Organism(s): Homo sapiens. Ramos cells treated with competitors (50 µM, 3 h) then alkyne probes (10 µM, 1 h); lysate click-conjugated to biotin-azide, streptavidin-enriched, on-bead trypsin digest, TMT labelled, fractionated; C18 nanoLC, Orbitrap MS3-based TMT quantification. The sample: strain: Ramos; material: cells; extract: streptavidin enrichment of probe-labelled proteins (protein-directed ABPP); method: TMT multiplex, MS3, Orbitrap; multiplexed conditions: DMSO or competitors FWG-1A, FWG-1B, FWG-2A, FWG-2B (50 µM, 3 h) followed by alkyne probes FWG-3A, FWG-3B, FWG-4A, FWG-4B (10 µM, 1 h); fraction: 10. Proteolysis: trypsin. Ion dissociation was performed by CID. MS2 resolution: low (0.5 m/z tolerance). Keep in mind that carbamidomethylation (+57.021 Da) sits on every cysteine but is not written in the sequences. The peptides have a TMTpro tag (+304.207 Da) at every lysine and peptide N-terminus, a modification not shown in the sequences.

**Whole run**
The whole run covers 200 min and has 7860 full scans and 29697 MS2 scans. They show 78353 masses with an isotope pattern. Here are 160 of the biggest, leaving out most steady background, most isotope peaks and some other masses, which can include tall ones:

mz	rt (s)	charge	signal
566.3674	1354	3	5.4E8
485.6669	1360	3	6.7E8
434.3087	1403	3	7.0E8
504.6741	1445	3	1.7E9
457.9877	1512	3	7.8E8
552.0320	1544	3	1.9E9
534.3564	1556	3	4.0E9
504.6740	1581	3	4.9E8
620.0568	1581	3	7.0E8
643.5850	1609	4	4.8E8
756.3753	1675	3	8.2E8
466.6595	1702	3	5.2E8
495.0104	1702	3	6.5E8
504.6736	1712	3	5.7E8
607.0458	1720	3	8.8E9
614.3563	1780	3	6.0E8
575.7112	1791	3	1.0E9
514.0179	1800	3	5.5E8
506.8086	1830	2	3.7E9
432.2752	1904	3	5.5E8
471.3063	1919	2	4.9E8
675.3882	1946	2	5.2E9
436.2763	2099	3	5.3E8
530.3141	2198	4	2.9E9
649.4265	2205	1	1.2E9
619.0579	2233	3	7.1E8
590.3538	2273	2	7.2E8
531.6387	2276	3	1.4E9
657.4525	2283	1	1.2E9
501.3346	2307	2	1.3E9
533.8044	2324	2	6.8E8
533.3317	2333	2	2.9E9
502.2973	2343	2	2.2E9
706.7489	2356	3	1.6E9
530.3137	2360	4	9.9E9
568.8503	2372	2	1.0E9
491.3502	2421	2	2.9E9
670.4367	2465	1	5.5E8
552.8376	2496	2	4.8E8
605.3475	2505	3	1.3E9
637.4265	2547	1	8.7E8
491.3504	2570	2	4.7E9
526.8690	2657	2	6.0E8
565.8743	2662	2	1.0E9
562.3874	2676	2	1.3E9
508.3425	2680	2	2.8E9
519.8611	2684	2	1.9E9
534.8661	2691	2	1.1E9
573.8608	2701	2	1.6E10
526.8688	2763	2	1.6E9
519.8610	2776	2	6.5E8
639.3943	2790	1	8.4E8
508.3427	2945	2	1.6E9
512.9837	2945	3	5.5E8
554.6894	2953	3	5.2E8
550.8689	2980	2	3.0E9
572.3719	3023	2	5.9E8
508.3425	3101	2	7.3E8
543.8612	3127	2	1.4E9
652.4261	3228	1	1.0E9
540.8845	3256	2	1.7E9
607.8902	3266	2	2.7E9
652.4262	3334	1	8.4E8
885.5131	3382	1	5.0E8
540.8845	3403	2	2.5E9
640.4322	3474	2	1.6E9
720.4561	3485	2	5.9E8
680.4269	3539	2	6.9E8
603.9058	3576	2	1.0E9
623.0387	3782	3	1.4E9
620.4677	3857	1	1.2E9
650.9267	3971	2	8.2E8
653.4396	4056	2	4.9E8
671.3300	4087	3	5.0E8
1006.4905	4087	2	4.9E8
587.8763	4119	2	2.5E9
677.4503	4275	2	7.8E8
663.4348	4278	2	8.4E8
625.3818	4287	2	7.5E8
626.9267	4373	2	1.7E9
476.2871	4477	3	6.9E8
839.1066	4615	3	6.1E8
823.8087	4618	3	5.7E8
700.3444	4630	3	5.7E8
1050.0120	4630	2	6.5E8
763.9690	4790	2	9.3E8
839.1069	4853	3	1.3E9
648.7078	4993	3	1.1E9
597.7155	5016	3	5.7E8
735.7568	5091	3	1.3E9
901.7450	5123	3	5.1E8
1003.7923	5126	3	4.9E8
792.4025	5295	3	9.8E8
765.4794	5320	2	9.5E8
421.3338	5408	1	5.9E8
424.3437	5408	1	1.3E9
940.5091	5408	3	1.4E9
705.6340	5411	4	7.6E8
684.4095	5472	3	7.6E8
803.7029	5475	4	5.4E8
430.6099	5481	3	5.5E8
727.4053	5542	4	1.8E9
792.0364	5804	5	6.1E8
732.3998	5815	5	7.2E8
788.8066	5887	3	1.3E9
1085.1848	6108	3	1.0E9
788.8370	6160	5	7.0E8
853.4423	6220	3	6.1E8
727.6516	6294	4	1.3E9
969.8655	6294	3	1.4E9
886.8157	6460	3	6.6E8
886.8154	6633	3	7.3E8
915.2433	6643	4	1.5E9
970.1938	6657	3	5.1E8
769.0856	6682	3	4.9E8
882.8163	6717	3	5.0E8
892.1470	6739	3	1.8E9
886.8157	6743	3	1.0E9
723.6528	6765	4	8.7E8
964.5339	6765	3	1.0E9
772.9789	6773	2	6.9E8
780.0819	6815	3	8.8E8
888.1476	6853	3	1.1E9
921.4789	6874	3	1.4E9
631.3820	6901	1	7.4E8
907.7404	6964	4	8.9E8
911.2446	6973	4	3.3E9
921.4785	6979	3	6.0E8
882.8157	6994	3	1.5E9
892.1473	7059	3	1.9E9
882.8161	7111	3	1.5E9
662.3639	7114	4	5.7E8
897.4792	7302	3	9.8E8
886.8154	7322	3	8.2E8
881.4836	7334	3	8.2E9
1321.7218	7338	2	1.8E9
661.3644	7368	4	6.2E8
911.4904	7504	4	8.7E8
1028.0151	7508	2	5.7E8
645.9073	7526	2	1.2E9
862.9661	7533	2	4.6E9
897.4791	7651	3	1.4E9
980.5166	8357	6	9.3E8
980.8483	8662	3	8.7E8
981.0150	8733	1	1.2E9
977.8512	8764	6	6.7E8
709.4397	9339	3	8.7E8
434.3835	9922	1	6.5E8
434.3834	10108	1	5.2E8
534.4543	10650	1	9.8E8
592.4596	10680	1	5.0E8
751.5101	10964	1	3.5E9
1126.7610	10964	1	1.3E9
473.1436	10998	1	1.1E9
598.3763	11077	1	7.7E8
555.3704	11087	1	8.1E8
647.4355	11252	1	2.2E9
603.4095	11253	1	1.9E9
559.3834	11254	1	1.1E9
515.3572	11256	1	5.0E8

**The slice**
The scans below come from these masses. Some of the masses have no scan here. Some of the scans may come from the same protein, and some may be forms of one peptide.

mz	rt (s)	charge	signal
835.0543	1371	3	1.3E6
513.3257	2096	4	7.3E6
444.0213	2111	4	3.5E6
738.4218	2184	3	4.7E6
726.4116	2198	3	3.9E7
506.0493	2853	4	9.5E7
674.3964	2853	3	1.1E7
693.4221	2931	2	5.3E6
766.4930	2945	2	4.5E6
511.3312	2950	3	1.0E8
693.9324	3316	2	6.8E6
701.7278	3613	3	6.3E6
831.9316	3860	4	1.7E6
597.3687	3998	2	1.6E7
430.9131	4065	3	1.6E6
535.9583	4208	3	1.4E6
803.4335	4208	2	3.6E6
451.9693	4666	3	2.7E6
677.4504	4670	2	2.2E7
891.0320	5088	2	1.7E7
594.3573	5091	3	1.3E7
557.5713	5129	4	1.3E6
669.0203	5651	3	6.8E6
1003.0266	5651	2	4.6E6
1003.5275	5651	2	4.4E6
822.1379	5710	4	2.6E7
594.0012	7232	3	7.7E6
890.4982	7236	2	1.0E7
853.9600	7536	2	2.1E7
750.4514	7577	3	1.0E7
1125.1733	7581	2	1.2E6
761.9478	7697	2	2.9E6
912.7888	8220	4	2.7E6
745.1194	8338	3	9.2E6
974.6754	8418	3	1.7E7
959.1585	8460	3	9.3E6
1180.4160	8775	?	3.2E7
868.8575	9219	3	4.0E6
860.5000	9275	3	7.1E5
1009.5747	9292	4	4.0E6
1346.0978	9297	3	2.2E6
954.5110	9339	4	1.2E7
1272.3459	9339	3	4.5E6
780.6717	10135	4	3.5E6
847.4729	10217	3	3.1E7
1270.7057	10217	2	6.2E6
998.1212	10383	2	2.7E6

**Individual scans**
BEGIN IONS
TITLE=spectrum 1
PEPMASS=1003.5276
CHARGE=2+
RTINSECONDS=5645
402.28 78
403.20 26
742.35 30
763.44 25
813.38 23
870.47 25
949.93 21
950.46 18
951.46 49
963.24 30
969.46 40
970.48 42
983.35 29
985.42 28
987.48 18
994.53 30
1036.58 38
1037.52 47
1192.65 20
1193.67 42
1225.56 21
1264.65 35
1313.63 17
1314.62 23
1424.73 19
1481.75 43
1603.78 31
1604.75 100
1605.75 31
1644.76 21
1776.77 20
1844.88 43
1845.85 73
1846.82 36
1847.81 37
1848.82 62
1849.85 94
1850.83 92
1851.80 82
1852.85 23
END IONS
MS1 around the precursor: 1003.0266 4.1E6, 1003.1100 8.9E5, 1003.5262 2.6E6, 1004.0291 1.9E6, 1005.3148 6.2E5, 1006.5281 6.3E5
Fragment matches: 763.44 [y7] | 1036.58 [y10] | 1192.65 [y12] | 742.35 [b4] | 813.38 [b5] | 870.47 [b6] | 969.46 [b7] | 1313.63 [b11] | 951.46 [b7-H2O]
Possible identities: {"GYGCAGVSSVAYGLLAR as its M+1 isotope": "good"}

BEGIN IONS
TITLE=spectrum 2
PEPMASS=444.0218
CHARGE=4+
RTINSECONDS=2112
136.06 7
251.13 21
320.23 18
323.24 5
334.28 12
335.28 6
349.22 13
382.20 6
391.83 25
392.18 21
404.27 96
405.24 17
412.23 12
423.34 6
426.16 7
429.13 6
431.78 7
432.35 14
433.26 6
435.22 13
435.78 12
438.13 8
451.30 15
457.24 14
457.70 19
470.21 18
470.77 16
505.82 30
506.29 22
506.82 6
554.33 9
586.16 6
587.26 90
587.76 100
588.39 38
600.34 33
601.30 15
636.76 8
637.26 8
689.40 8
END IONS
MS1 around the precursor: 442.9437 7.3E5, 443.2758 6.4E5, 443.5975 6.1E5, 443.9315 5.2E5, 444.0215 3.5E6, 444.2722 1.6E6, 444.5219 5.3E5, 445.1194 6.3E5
Fragment matches: 451.30 [y1] | 689.40 [y3] | 470.21 [y5^2+] | 505.82 [y6^2+] | 587.76 [y7^2+] | 392.18 [y7^3+] | 637.26 [y8^2+] | 404.27 [b1] | 600.34 [b3] | 136.06 [imm Y] | 405.24 [b1 iso1] | 601.30 [b3 iso1]
Possible identities: {"VPVYAHITHK": "firm"}

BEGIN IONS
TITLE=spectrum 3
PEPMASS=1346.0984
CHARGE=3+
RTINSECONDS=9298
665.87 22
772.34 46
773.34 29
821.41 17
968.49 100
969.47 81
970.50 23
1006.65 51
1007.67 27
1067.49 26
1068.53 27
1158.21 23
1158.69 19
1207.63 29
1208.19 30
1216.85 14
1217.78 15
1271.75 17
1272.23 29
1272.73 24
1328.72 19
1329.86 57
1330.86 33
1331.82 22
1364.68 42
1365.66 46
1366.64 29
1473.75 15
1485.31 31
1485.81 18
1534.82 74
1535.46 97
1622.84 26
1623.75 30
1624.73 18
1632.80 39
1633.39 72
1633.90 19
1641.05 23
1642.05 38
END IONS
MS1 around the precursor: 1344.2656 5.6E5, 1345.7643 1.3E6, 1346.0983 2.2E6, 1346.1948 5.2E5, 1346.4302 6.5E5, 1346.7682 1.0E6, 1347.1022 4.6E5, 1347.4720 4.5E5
Fragment matches: 772.34 [y6] | 968.49 [y8] | 1067.49 [y9] | 1364.68 [y12] | 1622.84 [y14] | 1006.65 [b4] | 1216.85 [b6] | 1329.86 [b7] | 1641.05 [b10] | 1158.21 [b17^2+] | 1207.63 [b18^2+] | 1272.23 [b19^2+] | 1485.31 [b23^2+] | 1534.82 [b24^2+] | 1632.80 [b26^2+] | 773.34 [y6 iso1] | 1007.67 [b4 iso1] | 1330.86 [b7 iso1]
Possible identities: {"KLGVPLLPLTPAIYTGAVEEPAEVPVPEQGWR as its M+1 isotope": "good"}

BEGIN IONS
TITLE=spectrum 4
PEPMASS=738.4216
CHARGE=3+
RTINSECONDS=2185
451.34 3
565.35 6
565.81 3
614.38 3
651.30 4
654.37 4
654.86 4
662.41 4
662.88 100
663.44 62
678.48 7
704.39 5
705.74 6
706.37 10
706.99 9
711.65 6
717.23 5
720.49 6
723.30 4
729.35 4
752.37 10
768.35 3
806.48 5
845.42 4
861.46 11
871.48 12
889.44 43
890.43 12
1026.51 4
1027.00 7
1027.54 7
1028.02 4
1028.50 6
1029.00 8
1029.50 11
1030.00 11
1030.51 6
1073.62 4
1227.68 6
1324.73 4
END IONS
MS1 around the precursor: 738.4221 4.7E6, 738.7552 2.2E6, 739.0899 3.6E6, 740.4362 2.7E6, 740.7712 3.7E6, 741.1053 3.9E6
Fragment matches: 451.34 [y1] | 565.35 [y2] | 678.48 [y3] | 806.48 [y4] | 1073.62 [y7] | 565.81 [y8^2+] | 1227.68 [y9] | 614.38 [y9^2+] | 1324.73 [y10] | 662.88 [y10^2+] | 651.30 [b4] | 752.37 [b5] | 889.44 [b6] | 654.86 [b11^2+] | 704.39 [b12^2+] | 768.35 [b13^2+] | 871.48 [b6-H2O] | 861.46 [a6] | 890.43 [b6 iso1]
Possible identities: {"SSTATHPPGPAVQLNK": "firm"}

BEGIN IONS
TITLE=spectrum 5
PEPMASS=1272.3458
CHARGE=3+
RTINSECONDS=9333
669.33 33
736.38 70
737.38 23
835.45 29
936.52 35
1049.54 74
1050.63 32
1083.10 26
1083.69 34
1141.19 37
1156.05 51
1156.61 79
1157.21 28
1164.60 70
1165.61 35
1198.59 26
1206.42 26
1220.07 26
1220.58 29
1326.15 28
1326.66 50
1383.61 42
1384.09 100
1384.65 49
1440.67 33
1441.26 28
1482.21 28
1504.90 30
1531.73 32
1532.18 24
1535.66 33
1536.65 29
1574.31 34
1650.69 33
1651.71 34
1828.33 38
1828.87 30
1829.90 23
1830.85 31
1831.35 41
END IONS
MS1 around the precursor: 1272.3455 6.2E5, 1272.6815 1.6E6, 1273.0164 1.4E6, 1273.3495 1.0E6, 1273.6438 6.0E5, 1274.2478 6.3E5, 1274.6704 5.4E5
Fragment matches: 736.38 [y4] | 835.45 [y5] | 936.52 [y6] | 1049.54 [y7] | 1164.60 [y8] | 1504.90 [y11] | 1083.10 [y14^2+] | 1198.59 [y16^2+] | 1574.31 [y22^2+] | 669.33 [b3] | 1206.42 [b7] | 1535.66 [b10] | 1650.69 [b11] | 1156.05 [b14^2+] | 1220.58 [b15^2+] | 1326.66 [b17^2+] | 1384.09 [b18^2+] | 1440.67 [b19^2+] | 1482.21 [b20-NH3^2+ or b20-H2O^2+] | 737.38 [y4 iso1] | 1050.63 [y7 iso1] | 1165.61 [y8 iso1] | 1536.65 [b10 iso1] | 1651.71 [b11 iso1]
Possible identities: {"NYSPYYNTIDDLKDQIVDLTVGNNK": "firm"}

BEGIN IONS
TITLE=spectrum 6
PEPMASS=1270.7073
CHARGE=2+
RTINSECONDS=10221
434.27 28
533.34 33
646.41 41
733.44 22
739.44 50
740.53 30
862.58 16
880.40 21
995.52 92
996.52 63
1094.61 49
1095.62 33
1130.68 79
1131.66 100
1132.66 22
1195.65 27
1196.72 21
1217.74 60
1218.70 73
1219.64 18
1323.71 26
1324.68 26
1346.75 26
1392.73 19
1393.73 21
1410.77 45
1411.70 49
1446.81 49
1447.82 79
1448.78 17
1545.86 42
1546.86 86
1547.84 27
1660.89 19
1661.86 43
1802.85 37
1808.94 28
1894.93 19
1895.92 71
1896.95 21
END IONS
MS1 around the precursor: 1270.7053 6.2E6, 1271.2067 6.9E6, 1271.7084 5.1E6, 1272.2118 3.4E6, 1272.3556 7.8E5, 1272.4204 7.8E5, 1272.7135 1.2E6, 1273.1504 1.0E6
Fragment matches: 739.44 [y7] | 1130.68 [y10] | 1217.74 [y11] | 1446.81 [y13] | 1545.86 [y14] | 1660.89 [y15] | 1894.93 [y17] | 434.27 [b1] | 533.34 [b2] | 646.41 [b3] | 733.44 [b4] | 880.40 [b5] | 995.52 [b6] | 1094.61 [b7] | 1195.65 [b8] | 1323.71 [b9] | 1410.77 [b10] | 862.58 [b5-H2O] | 1392.73 [b10-H2O] | 1393.73 [b10-NH3] | 740.53 [y7 iso1] | 996.52 [b6 iso1] | 1095.62 [b7 iso1] | 1196.72 [b8 iso1] | 1324.68 [b9 iso1] | 1411.70 [b10 iso1]
Possible identities: {"EVLSFDVTQSPFFPVVLGVR": "firm"}

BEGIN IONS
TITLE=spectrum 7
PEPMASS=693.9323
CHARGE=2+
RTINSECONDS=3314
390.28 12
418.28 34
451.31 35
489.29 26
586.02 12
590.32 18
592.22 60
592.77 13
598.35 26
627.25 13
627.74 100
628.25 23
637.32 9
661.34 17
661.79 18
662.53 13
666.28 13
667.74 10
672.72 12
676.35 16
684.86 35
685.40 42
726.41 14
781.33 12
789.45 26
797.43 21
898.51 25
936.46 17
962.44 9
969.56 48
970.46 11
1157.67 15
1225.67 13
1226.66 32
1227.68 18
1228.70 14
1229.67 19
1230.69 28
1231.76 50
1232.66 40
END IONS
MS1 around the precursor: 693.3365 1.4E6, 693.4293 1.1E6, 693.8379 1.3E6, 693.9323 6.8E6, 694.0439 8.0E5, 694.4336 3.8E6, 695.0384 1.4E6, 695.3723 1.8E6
Fragment matches: 451.31 [y1] | 598.35 [y2] | 726.41 [y3] | 797.43 [y4] | 898.51 [y5] | 969.56 [y6] | 418.28 [b1] | 489.29 [b2] | 590.32 [b3] | 661.34 [b4] | 789.45 [b5] | 936.46 [b6] | 390.28 [a1] | 684.86 [precursor-H2O^2+] | 970.46 [y6 iso1]
Possible identities: {"LATAQFK": "firm"}

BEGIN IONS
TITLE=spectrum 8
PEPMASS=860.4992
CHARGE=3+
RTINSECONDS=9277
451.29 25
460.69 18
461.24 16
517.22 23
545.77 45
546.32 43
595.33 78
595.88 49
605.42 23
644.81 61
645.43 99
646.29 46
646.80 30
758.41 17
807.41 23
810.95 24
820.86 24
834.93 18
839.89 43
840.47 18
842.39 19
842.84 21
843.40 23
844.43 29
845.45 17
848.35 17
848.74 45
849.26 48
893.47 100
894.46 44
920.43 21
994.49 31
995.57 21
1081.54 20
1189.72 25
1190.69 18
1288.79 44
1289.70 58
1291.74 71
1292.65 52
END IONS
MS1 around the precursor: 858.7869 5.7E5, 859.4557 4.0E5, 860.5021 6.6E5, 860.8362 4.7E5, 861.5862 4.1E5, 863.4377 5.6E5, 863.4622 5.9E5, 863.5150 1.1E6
Fragment matches: 451.29 [y1] | 893.47 [y5] | 994.49 [y6] | 1081.54 [y7] | 1291.74 [y9] | 646.80 [y9^2+] | 807.41 [b4] | 920.43 [b5] | 1189.72 [b8] | 1288.79 [b9] | 644.81 [b9^2+] | 844.43 [b13^2+] | 834.93 [b13-H2O^2+] | 894.46 [y5 iso1] | 995.57 [y6 iso1] | 1190.69 [b8 iso1] | 1292.65 [y9 iso1]
Possible identities: {"FINQLLGVVPLSTPTEDK": "good"}

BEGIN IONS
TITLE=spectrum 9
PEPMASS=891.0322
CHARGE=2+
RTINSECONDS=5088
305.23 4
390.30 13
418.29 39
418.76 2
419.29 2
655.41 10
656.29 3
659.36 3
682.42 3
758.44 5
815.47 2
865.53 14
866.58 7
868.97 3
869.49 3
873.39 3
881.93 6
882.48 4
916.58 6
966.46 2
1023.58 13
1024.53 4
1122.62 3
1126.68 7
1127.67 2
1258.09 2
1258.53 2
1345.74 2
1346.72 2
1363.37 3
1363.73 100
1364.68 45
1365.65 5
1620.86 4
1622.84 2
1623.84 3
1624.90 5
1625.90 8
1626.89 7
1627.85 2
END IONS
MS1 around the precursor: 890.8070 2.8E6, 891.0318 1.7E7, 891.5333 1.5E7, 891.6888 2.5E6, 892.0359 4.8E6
Fragment matches: 655.41 [y6] | 865.53 [y8] | 966.46 [y9] | 1023.58 [y10] | 1122.62 [y11] | 1363.73 [y14] | 682.42 [y14^2+] | 418.29 [b1] | 659.36 [b4] | 758.44 [b5] | 815.47 [b6] | 916.58 [b7] | 1126.68 [b9] | 1345.74 [y14-H2O] | 390.30 [a1] | 881.93 [precursor-H2O^2+] | 656.29 [y6 iso1] | 866.58 [y8 iso1] | 1024.53 [y10 iso1] | 1127.67 [b9 iso1] | 1364.68 [y14 iso1]
Possible identities: {"LPGSVGTPLPGVQVR": "good"}

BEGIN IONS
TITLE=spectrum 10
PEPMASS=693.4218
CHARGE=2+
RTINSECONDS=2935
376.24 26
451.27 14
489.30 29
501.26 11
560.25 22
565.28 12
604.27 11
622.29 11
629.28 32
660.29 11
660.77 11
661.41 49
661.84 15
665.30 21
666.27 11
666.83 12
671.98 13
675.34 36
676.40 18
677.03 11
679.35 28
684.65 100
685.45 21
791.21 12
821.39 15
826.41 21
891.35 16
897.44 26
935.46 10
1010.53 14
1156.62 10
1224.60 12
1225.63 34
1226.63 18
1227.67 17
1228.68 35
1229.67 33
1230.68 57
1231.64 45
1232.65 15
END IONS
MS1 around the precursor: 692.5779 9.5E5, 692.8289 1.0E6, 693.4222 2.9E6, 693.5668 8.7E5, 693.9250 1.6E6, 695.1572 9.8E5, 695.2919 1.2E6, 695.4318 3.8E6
Fragment matches: 451.27 [y1] | 565.28 [y2] | 679.35 [y3] | 826.41 [y4] | 897.44 [y5] | 1010.53 [y6] | 376.24 [b1] | 489.30 [b2] | 560.25 [b3] | 821.39 [b5] | 935.46 [b6] | 661.41 [y3-H2O] | 684.65 [precursor-H2O^2+]
Possible identities: {"ALAFNNK": "firm"}

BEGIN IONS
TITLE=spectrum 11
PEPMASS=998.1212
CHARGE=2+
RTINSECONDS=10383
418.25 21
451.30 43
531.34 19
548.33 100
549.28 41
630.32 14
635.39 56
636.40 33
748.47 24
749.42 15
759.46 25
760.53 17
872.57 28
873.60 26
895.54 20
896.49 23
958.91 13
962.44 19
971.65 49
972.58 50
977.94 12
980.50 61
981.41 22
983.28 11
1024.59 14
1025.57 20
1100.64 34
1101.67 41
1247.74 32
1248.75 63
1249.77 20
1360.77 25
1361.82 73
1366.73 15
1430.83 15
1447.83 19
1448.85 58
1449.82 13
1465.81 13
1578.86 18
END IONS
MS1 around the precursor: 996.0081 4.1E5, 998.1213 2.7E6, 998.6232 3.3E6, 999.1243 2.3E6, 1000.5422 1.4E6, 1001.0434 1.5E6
Fragment matches: 451.30 [y1] | 548.33 [y2] | 635.39 [y3] | 748.47 [y4] | 895.54 [y5] | 1024.59 [y6] | 418.25 [b1] | 531.34 [b2] | 630.32 [b3] | 759.46 [b4] | 872.57 [b5] | 971.65 [b6] | 1100.64 [b7] | 1247.74 [b8] | 1360.77 [b9] | 1447.83 [b10] | 549.28 [y2 iso1] | 749.42 [y4 iso1]
Possible identities: {"IIVELVEFISPK": "firm"}

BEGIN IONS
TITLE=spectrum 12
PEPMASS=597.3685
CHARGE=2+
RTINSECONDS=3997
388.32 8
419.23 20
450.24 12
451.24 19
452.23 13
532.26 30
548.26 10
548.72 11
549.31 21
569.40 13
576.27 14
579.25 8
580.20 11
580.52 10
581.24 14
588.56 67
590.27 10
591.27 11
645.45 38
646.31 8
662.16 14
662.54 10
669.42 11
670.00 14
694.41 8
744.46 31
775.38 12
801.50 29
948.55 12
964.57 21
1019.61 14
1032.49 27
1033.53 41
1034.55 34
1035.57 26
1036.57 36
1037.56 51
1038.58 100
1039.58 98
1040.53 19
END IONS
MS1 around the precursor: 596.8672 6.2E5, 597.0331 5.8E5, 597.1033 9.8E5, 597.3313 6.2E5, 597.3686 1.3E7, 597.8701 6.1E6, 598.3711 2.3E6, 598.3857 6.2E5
Fragment matches: 450.24 [y4] | 549.31 [y5] | 775.38 [y7] | 388.32 [y7^2+] | 419.23 [b1] | 645.45 [b3] | 744.46 [b4] | 801.50 [b5] | 948.55 [b6] | 1019.61 [b7] | 532.26 [b2 or y5-NH3] | 588.56 [precursor-H2O^2+] | 646.31 [b3 iso1]
Possible identities: {"NIIVGFAR": "firm"}

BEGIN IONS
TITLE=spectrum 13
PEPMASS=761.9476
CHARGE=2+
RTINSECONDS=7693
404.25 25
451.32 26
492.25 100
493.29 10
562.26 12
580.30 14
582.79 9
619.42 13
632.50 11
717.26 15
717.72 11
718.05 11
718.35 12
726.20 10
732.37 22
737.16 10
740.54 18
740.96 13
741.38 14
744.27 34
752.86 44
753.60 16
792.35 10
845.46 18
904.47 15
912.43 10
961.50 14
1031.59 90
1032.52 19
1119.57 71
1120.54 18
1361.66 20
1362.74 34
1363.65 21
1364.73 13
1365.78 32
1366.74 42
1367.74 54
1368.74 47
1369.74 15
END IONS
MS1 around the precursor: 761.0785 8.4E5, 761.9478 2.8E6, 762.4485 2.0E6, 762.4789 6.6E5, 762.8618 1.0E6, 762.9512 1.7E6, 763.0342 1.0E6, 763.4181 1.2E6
Fragment matches: 492.25 [y4] | 904.47 [y8] | 961.50 [y9] | 1119.57 [y11] | 404.25 [b1] | 562.26 [b3] | 619.42 [b4] | 732.37 [b5] | 845.46 [b6] | 1031.59 [b8] | 752.86 [precursor-H2O^2+] | 493.29 [y4 iso1] | 1032.52 [b8 iso1] | 1120.54 [y11 iso1]
Possible identities: {"VGTGLLADFLGR": "firm"}

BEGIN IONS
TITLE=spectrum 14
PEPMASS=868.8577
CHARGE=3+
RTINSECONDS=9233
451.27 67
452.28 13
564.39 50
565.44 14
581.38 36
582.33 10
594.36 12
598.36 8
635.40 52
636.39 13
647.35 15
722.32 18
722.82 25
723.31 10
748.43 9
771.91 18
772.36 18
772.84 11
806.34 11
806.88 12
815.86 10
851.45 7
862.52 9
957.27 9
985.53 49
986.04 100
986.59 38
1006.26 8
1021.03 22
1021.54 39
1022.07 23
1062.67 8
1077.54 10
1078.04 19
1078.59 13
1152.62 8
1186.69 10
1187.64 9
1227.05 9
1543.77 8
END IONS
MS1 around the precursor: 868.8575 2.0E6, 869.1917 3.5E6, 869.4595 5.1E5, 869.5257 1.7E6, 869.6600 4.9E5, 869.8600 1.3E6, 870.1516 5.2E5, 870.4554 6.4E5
Fragment matches: 451.27 [y1] | 564.39 [y2] | 635.40 [y3] | 748.43 [y4] | 862.52 [y5] | 1062.67 [y7] | 581.38 [b2] | 1186.69 [b8] | 722.82 [b10^2+] | 771.91 [b11^2+] | 815.86 [b12^2+] | 986.04 [b15^2+] | 1021.54 [b16^2+] | 1078.04 [b17^2+] | 806.34 [b12-H2O^2+] | 452.28 [y1 iso1] | 565.44 [y2 iso1] | 582.33 [b2 iso1] | 636.39 [y3 iso1] | 1187.64 [b8 iso1]
Possible identities: {"LYPPLANIQEVSINIAIK": "good"}

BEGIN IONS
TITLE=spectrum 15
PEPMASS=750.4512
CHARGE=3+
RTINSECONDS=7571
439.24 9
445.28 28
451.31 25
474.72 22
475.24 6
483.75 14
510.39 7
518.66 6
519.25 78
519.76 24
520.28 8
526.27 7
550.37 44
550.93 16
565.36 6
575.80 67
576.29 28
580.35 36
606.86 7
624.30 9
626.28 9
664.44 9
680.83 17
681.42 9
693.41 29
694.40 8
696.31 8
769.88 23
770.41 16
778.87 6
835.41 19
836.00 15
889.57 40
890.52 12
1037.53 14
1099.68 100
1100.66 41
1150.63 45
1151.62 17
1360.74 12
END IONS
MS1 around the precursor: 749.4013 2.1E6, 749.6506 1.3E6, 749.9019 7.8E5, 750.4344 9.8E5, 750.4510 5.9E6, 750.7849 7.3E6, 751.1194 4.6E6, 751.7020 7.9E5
Fragment matches: 451.31 [y1] | 580.35 [y2] | 693.41 [y3] | 889.57 [y5] | 445.28 [y5^2+] | 1099.68 [y7] | 550.37 [y7^2+] | 606.86 [y8^2+] | 565.36 [b2] | 664.44 [b3] | 483.75 [b7^2+] | 1037.53 [b8] | 519.25 [b8^2+] | 1150.63 [b9] | 575.80 [b9^2+] | 624.30 [b10^2+] | 1360.74 [b11] | 680.83 [b11^2+] | 778.87 [b13^2+] | 835.41 [b14^2+] | 510.39 [b8-H2O^2+] | 769.88 [b13-H2O^2+] | 694.40 [y3 iso1] | 890.52 [y5 iso1] | 1100.66 [y7 iso1] | 1151.62 [b9 iso1]
Possible identities: {"LM(ox)VSGSAALPLPVLEK": "firm"}

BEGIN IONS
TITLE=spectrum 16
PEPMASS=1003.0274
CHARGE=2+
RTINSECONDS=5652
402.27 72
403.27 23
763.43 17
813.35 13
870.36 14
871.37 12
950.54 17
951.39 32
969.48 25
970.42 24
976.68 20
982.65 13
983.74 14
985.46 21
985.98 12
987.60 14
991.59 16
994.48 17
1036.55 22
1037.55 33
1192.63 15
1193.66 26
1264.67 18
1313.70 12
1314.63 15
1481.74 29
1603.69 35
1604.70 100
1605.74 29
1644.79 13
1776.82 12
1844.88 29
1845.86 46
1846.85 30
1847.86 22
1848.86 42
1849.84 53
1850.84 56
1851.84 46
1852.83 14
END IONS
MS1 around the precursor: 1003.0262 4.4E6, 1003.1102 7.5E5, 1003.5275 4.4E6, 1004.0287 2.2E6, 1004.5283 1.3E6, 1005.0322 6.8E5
Fragment matches: 763.43 [y7] | 1036.55 [y10] | 1192.63 [y12] | 813.35 [b5] | 870.36 [b6] | 969.48 [b7] | 1313.70 [b11] | 951.39 [b7-H2O]
Possible identities: {"GYGCAGVSSVAYGLLAR": "good"}

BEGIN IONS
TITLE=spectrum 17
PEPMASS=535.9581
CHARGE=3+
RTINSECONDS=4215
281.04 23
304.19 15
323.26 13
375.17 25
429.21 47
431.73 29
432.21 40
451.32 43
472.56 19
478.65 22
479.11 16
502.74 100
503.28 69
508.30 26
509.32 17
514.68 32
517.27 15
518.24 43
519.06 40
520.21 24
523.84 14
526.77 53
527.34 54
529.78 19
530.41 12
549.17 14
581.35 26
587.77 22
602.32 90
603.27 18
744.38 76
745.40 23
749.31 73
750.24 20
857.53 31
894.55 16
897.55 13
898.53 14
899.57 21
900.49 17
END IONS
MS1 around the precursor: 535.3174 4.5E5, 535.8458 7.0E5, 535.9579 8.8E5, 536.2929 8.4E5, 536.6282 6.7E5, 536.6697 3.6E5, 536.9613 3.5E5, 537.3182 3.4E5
Fragment matches: 304.19 [y2] | 432.21 [y3] | 602.32 [y5] | 749.31 [y6] | 375.17 [y6^2+] | 431.73 [y7^2+] | 581.35 [b2] | 744.38 [b3] | 857.53 [b4] | 502.74 [b5^2+] | 587.77 [b7^2+] | 603.27 [y5 iso1] | 745.40 [b3 iso1] | 750.24 [y6 iso1]
Possible identities: {"YIYIM(ox)GIQER": "firm"}

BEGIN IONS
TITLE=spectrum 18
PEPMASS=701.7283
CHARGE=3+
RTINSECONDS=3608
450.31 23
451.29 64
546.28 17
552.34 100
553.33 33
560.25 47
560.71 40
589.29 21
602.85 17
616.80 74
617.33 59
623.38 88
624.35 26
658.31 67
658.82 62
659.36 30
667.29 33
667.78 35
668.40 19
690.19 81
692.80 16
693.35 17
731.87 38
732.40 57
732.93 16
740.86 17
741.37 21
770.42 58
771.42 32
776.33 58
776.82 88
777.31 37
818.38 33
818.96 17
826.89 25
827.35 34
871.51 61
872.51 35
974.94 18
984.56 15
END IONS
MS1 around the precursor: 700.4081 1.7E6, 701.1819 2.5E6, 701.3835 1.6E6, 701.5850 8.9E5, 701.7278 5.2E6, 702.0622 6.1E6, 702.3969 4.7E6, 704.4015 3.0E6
Fragment matches: 451.29 [y1] | 552.34 [y2] | 623.38 [y3] | 770.42 [y4] | 871.51 [y5] | 984.56 [y6] | 602.85 [y8^2+] | 450.31 [b6^2+] | 560.25 [b8^2+] | 616.80 [b9^2+] | 667.78 [b10^2+] | 740.86 [b11^2+] | 776.82 [b12^2+] | 553.33 [y2 iso1] | 624.35 [y3 iso1] | 771.42 [y4 iso1] | 872.51 [y5 iso1]
Possible identities: {"EAVGHTGYLTFATK": "firm"}

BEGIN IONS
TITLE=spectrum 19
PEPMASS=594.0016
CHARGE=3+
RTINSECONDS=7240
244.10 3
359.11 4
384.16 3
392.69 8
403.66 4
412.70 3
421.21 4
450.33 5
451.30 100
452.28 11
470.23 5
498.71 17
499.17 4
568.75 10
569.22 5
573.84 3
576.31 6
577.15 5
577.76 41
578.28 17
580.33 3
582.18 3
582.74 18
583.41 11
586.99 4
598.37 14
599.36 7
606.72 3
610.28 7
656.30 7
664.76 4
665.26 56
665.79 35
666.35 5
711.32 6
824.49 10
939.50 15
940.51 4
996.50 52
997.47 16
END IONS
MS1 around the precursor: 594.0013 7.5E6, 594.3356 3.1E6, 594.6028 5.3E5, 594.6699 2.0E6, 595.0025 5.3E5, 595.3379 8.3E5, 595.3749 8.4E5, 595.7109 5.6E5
Fragment matches: 451.30 [y1] | 598.37 [y2] | 392.69 [y3^2+] | 421.21 [y4^2+] | 610.28 [b3] | 711.32 [b4] | 824.49 [b5] | 412.70 [b5^2+] | 939.50 [b6] | 996.50 [b7] | 498.71 [b7^2+] | 665.26 [b9^2+] | 580.33 [y2-H2O] | 582.74 [b8-H2O^2+] | 656.30 [b9-H2O^2+] | 452.28 [y1 iso1] | 599.36 [y2 iso1] | 940.51 [b6 iso1] | 997.47 [b7 iso1]
Possible identities: {"SAFTLDGWFK": "firm"}

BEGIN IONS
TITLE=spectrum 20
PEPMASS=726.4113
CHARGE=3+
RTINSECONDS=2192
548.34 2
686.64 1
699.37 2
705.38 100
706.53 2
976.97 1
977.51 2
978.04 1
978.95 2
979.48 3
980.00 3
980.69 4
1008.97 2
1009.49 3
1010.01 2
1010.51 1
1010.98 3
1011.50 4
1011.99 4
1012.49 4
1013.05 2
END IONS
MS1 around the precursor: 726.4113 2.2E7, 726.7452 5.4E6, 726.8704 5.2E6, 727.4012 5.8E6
Fragment matches: none made
Possible identities: {"GAM(ox)IIYTSGTTGRPK": "tentative"}

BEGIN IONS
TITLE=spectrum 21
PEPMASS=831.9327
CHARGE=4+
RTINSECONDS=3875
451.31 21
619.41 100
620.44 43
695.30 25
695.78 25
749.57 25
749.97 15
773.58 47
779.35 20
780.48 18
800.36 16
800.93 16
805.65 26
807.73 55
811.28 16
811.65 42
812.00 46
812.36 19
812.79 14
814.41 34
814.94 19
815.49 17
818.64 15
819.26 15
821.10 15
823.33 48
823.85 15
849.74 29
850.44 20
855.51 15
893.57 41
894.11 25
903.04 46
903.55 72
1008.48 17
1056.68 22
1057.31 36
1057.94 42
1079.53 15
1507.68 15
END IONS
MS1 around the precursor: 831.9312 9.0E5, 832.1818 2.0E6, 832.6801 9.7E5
Fragment matches: 451.31 [y1] | 619.41 [y3] | 779.35 [y4] | 893.57 [y5] | 1008.48 [y6] | 1079.53 [y7] | 850.44 [b2] | 695.30 [b13^3+] | 749.57 [b14^3+] | 811.65 [b16^3+] | 849.74 [b17^3+] | 903.04 [b18^3+] | 620.44 [y3 iso1]
Possible identities: {"KLNLCLYCGTGGHYADNCPAK": "good"}

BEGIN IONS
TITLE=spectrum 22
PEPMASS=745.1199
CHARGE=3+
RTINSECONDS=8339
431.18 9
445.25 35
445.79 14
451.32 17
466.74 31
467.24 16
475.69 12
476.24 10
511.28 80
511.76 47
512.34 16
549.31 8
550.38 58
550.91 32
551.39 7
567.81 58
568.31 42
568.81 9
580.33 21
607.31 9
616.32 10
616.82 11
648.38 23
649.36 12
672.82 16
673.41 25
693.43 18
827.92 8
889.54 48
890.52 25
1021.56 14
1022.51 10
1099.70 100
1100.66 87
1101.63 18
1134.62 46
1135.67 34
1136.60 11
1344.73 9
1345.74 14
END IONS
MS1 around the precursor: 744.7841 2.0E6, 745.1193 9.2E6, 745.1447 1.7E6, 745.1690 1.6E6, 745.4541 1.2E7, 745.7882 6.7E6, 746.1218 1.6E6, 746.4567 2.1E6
Against scan 15, this peptide measures about 15.99 Da lighter. The peaks in common include scan 15's y1, y2, y3, y5, y5^2+, y7 and y7^2+. Shifted by that mass, divided by the ion's charge: that scan's b2 to 549.31, b3 to 648.38, b8 to 1021.56, b8^2+ to 511.28, b9 to 1134.62.
Fragment matches: 451.32 [y1] | 580.33 [y2] | 693.43 [y3] | 889.54 [y5] | 445.25 [y5^2+] | 1099.70 [y7] | 550.38 [y7^2+] | 549.31 [b2] | 648.38 [b3] | 1021.56 [b8] | 511.28 [b8^2+] | 1134.62 [b9] | 567.81 [b9^2+] | 616.82 [b10^2+] | 1344.73 [b11] | 672.82 [b11^2+] | 827.92 [b14^2+] | 607.31 [b10-H2O^2+ or y8^2+] | 649.36 [b3 iso1] | 890.52 [y5 iso1] | 1022.51 [b8 iso1] | 1100.66 [y7 iso1] | 1135.67 [b9 iso1]
Possible identities: {"LMVSGSAALPLPVLEK": "firm"}

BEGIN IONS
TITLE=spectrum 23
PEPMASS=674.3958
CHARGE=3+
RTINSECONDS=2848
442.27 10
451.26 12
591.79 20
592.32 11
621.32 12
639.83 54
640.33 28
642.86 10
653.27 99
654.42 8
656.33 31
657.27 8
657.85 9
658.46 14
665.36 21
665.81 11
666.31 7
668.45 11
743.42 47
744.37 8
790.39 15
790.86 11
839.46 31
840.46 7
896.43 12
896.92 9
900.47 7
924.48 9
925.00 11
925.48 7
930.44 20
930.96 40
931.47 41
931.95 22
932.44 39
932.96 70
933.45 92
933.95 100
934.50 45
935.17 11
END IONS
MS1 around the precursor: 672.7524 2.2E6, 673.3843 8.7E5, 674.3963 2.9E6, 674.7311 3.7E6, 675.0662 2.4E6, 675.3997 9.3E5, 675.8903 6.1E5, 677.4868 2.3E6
Fragment matches: 451.26 [y1] | 839.46 [y5] | 639.83 [y9^2+] | 790.39 [y12^2+] | 442.27 [b1] | 743.42 [b4] | 591.79 [b8^2+] | 668.45 [precursor-H2O^3+] | 744.37 [b4 iso1] | 840.46 [y5 iso1]
Possible identities: {"HSVDLIGRPFGSK": "good"}

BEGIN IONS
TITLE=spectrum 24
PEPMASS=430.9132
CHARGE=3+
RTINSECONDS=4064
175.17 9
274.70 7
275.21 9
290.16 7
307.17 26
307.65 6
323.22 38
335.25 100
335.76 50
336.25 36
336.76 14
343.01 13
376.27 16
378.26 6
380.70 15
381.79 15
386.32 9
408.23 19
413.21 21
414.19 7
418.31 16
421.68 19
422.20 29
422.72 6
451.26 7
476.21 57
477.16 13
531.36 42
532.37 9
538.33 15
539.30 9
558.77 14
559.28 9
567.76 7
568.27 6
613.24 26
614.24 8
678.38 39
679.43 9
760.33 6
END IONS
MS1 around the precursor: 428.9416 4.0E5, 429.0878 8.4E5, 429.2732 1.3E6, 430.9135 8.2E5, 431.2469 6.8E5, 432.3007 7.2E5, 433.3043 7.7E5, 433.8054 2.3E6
Fragment matches: 175.17 [y1] | 290.16 [y2] | 476.21 [y3] | 613.24 [y4] | 307.17 [y4^2+] | 760.33 [y5] | 380.70 [y5^2+] | 418.31 [b1] | 531.36 [b2] | 678.38 [b3] | 408.23 [b4^2+] | 558.77 [b6^2+] | 477.16 [y3 iso1] | 532.37 [b2 iso1] | 614.24 [y4 iso1] | 679.43 [b3 iso1]
Possible identities: {"LIFHWDR": "firm"}

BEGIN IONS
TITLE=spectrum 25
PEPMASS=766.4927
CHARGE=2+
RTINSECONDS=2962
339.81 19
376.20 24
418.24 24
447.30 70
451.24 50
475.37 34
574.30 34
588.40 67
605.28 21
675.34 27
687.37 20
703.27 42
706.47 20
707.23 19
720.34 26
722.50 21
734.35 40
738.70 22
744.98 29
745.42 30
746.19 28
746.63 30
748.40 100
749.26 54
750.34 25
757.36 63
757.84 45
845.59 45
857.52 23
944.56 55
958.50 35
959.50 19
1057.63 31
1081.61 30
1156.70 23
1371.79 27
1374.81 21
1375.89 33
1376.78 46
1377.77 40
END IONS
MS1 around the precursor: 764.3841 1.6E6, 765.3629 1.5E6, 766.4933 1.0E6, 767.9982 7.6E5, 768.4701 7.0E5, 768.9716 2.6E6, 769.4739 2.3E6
Fragment matches: 451.24 [y1] | 588.40 [y2] | 687.37 [y3] | 857.52 [y5] | 958.50 [y6] | 1057.63 [y7] | 1156.70 [y8] | 376.20 [b1] | 475.37 [b2] | 574.30 [b3] | 675.34 [b4] | 845.59 [b6] | 944.56 [b7] | 1081.61 [b8] | 447.30 [a2] | 757.36 [precursor-H2O^2+] | 959.50 [y6 iso1]
Possible identities: {"AVVTGLVHK": "firm"}

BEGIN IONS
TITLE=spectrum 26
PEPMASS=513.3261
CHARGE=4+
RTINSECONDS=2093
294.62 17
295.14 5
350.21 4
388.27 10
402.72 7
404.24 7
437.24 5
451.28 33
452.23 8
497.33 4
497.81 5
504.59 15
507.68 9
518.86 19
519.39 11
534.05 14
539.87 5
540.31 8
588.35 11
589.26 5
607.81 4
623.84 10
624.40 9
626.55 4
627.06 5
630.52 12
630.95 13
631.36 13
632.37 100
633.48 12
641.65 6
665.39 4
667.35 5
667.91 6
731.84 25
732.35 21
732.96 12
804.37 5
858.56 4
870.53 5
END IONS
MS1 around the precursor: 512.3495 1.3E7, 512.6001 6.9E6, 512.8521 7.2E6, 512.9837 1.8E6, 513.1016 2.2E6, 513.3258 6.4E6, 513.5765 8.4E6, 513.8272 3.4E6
Fragment matches: 451.28 [y1] | 588.35 [y2] | 294.62 [y2^2+] | 804.37 [y4] | 402.72 [y4^2+] | 507.68 [y6^2+] | 404.24 [b1] | 518.86 [b4^2+] | 623.84 [b6^2+] | 667.35 [b7^2+] | 731.84 [b8^2+] | 534.05 [b9^3+] | 452.23 [y1 iso1] | 589.26 [y2 iso1]
Possible identities: {"VISKPISEHK": "firm"}

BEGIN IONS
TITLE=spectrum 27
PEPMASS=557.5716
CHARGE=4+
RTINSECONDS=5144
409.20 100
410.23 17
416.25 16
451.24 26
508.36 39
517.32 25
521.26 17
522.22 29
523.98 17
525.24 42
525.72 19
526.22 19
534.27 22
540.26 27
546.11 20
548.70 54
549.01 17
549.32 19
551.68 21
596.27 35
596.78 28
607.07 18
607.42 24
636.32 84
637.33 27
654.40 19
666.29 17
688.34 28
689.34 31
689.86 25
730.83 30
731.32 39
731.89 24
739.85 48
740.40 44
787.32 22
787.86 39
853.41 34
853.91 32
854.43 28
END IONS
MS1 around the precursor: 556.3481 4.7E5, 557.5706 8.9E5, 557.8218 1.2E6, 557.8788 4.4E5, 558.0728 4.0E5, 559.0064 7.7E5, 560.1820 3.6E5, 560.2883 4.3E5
Fragment matches: 409.20 [y3] | 522.22 [y4] | 636.32 [y5] | 688.34 [y11^2+] | 787.86 [y13^2+] | 517.32 [b2] | 654.40 [b3] | 596.27 [b8^2+] | 689.34 [b9^2+] | 739.85 [b10^2+] | 853.41 [b12^2+] | 410.23 [y3 iso1] | 637.33 [y5 iso1]
Possible identities: {"VLHPTPELWTLNLPHR": "firm"}

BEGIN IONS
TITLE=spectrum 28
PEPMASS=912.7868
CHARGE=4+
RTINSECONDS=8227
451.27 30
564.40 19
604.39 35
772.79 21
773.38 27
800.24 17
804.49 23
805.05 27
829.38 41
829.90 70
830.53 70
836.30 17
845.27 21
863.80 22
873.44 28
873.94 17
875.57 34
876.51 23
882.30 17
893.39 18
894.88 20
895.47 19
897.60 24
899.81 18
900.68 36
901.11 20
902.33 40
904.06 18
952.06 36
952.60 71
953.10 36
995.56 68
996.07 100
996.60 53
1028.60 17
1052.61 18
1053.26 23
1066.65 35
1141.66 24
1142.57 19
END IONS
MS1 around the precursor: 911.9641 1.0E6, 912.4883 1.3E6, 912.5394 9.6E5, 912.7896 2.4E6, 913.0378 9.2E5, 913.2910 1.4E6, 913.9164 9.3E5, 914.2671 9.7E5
Fragment matches: 451.27 [y1] | 564.40 [y2] | 875.57 [y5] | 804.49 [y9^2+] | 952.06 [y12^2+] | 996.07 [y13^2+] | 1052.61 [y14^2+] | 836.30 [y17^3+] | 873.94 [y18^3+] | 1053.26 [y23^3+] | 604.39 [b3] | 1028.60 [b7] | 1141.66 [b8] | 829.90 [b12^2+] | 873.44 [b13^2+] | 876.51 [y5 iso1] | 1142.57 [b8 iso1]
Possible identities: {"EGLPVNNIFQQISPVVGDKQPTILK as its M+1 isotope": "fair"}

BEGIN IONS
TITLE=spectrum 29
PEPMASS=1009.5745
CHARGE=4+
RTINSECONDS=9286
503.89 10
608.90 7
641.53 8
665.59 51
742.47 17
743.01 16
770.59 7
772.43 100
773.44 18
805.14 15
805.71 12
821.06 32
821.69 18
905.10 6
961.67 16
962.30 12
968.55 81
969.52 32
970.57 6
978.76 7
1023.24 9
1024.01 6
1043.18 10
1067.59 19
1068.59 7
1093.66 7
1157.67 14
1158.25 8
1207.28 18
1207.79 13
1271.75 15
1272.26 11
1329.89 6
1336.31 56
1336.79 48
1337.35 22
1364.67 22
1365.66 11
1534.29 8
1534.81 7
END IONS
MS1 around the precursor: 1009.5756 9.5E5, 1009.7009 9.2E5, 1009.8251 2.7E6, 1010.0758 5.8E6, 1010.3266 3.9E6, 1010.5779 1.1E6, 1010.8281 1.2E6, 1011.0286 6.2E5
Fragment matches: 772.43 [y6] | 968.55 [y8] | 1067.59 [y9] | 1364.67 [y12] | 503.89 [b4^2+] | 608.90 [b6^2+] | 1329.89 [b7] | 665.59 [b7^2+] | 770.59 [b9^2+] | 821.06 [b10^2+] | 905.10 [b12^2+] | 961.67 [b13^2+] | 1043.18 [b14^2+] | 1093.66 [b15^2+] | 1157.67 [b17^2+] | 1207.28 [b18^2+] | 1271.75 [b19^2+] | 1336.31 [b20^2+] | 1534.29 [b24^2+] | 978.76 [a4] | 773.44 [y6 iso1] | 969.52 [y8 iso1] | 1068.59 [y9 iso1] | 1365.66 [y12 iso1]
Possible identities: {"KLGVPLLPLTPAIYTGAVEEPAEVPVPEQGWR": "firm"}

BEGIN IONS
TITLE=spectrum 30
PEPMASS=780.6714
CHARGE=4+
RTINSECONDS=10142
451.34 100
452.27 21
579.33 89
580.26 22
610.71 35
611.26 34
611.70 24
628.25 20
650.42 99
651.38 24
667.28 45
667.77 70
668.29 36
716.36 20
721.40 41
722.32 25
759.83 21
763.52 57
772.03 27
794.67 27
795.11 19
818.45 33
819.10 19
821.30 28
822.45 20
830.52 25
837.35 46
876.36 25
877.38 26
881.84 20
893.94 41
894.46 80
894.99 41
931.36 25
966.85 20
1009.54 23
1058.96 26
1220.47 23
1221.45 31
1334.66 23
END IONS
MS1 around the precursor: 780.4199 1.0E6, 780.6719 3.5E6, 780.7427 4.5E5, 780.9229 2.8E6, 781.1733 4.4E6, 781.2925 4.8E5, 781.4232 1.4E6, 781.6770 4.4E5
Fragment matches: 451.34 [y1] | 579.33 [y2] | 650.42 [y3] | 721.40 [y4] | 894.46 [y16^2+] | 628.25 [b2] | 876.36 [b4] | 1220.47 [b7] | 759.83 [b10^2+] | 881.84 [b13^2+] | 931.36 [b14^2+] | 966.85 [b15^2+] | 1058.96 [b17^2+] | 452.27 [y1 iso1] | 580.26 [y2 iso1] | 651.38 [y3 iso1] | 722.32 [y4 iso1]
Possible identities: {"YCTFNDDIQGTAAVALAGLLAAQK": "good"}

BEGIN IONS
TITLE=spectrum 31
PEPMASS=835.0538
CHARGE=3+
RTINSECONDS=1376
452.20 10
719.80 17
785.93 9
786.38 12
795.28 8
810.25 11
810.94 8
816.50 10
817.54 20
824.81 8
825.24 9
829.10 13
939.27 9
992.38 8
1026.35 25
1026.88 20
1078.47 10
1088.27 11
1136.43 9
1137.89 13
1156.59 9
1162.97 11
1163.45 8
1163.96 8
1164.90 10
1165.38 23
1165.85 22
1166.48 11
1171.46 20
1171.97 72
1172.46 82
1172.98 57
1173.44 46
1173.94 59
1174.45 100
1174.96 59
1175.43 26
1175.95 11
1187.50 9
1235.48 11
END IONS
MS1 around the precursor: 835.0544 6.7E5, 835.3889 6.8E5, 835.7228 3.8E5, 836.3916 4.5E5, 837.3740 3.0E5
Fragment matches: 1088.27 [y12] | 1235.48 [y13] | 939.27 [y22^2+] | 1026.35 [y24^2+] | 452.20 [b1] | 795.28 [b15^2+] | 992.38 [b19^2+] | 1078.47 [b22^2+] | 1165.38 [b24^2+] | 786.38 [b15-H2O^2+] | 810.25 [y18^2+ or y9-NH3] | 829.10 [precursor-H2O^3+]
Possible identities: {"FSSSGGGGGGGRFSSSSGYGGGSSR": "good"}

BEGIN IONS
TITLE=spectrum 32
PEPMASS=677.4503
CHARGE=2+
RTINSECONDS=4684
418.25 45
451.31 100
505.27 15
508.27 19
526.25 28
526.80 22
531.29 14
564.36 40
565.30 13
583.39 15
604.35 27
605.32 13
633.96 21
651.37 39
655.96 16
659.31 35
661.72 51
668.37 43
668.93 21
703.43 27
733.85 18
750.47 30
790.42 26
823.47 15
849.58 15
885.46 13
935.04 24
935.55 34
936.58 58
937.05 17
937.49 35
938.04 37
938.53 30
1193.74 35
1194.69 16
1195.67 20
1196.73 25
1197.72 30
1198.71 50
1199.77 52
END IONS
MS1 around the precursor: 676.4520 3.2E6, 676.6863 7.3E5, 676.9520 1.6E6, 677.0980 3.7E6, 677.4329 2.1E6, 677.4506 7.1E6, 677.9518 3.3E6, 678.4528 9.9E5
Fragment matches: 451.31 [y1] | 564.36 [y2] | 651.37 [y3] | 750.47 [y4] | 849.58 [y5] | 936.58 [y6] | 418.25 [b1] | 505.27 [b2] | 604.35 [b3] | 703.43 [b4] | 790.42 [b5] | 885.46 [b6-H2O] | 668.37 [precursor-H2O^2+] | 565.30 [y2 iso1] | 605.32 [b3 iso1]
Possible identities: {"LSVVSLK": "firm"}

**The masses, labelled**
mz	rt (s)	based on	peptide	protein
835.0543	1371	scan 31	FSSSGGGGGGGRFSSSSGYGGGSSR	KRT9 (or a close relative), a contaminant
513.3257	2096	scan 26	VISKPISEHK	ME2
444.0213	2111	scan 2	VPVYAHITHK	DCAF12
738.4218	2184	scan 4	SSTATHPPGPAVQLNK	RRP1B
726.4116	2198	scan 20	GAM(ox)IIYTSGTTGRPK (uncertain)	ACSF3, if the peptide is right
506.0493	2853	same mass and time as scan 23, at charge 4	HSVDLIGRPFGSK	TRMT61A
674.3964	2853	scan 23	HSVDLIGRPFGSK	TRMT61A
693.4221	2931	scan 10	ALAFNNK	DCAF12
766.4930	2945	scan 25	AVVTGLVHK	ACSF3
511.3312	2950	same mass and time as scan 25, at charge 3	AVVTGLVHK	ACSF3
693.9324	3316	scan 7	LATAQFK	NUF2
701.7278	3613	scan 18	EAVGHTGYLTFATK	TRMT61A
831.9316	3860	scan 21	KLNLCLYCGTGGHYADNCPAK	PEG10
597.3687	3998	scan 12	NIIVGFAR	PCCB
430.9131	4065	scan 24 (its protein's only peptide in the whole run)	LIFHWDR	RAD51C (rests on one peptide)
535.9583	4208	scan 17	YIYIM(ox)GIQER	ME2
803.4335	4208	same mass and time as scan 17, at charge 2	YIYIM(ox)GIQER	ME2
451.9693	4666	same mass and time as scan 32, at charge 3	LSVVSLK	NUF2
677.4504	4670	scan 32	LSVVSLK	NUF2
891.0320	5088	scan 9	LPGSVGTPLPGVQVR	ACSF3
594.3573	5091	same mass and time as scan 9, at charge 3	LPGSVGTPLPGVQVR	ACSF3
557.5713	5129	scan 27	VLHPTPELWTLNLPHR	TRMT61A
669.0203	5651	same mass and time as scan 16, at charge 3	GYGCAGVSSVAYGLLAR	GCDH
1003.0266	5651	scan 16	GYGCAGVSSVAYGLLAR	GCDH
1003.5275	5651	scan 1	GYGCAGVSSVAYGLLAR as its M+1 isotope	GCDH
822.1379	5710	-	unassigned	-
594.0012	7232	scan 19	SAFTLDGWFK	ACSF3
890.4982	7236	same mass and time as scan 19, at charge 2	SAFTLDGWFK	ACSF3
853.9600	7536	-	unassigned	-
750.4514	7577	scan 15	LM(ox)VSGSAALPLPVLEK	ACSF3
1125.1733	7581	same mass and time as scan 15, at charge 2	LM(ox)VSGSAALPLPVLEK	ACSF3
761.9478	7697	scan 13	VGTGLLADFLGR	AHDC1
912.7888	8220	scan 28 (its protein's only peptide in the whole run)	EGLPVNNIFQQISPVVGDKQPTILK as its M+1 isotope (uncertain)	MED16, if the peptide is right (rests on one peptide)
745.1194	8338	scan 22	LMVSGSAALPLPVLEK	ACSF3
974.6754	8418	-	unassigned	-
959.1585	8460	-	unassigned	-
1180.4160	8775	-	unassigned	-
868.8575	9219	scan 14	LYPPLANIQEVSINIAIK	ME2
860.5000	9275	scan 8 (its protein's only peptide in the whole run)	FINQLLGVVPLSTPTEDK	NAA25 (rests on one peptide)
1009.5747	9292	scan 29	KLGVPLLPLTPAIYTGAVEEPAEVPVPEQGWR	ACSF3
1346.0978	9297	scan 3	KLGVPLLPLTPAIYTGAVEEPAEVPVPEQGWR as its M+1 isotope	ACSF3
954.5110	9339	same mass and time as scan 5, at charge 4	NYSPYYNTIDDLKDQIVDLTVGNNK	KRT9 (or a close relative), a contaminant
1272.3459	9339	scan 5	NYSPYYNTIDDLKDQIVDLTVGNNK	KRT9 (or a close relative), a contaminant
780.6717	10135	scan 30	YCTFNDDIQGTAAVALAGLLAAQK	ME2
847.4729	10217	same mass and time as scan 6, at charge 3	EVLSFDVTQSPFFPVVLGVR	PEG10
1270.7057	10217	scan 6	EVLSFDVTQSPFFPVVLGVR	PEG10
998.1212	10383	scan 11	IIVELVEFISPK	NGLY1

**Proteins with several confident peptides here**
- Scans 2 and 10: 2 peptides of DDB1- and CUL4-associated factor 12 (DCAF12, Q5T6F0). These scans cover residues 229-238 and 257-263 of its 453 residues.
- Scans 3, 9, 15, 19, 22, 25 and 29: 5 peptides of Malonate--CoA ligase ACSF3, mitochondrial (ACSF3, Q4G176). These scans cover residues 162-193, 221-229, 327-342, 374-388 and 445-454 of its 576 residues. Scan 20 may belong here too.
- Scans 5 and 31: 2 peptides of Keratin, type I cytoskeletal 9 (KRT9, P35527), a common contaminant. These scans cover residues 35-59 and 200-224 of its 623 residues.
- Scans 6 and 21: 2 peptides of Retrotransposon-derived protein PEG10 (PEG10, Q86TG7). These scans cover residues 291-311 and 428-447 of its 708 residues.
- Scans 7 and 32: 2 peptides of Kinetochore protein Nuf2 (NUF2, Q9BZD4). These scans cover residues 228-234 and 352-358 of its 464 residues.
- Scans 14, 17, 26 and 30: 4 peptides of NAD-dependent malic enzyme, mitochondrial (ME2, P23368). These scans cover residues 82-91, 273-306 and 512-529 of its 584 residues.
- Scans 18, 23 and 27: 3 peptides of tRNA (adenine(58)-N(1))-methyltransferase catalytic subunit TRMT61A (TRMT61A, Q96FX7). These scans cover residues 45-57, 68-83 and 273-286 of its 289 residues.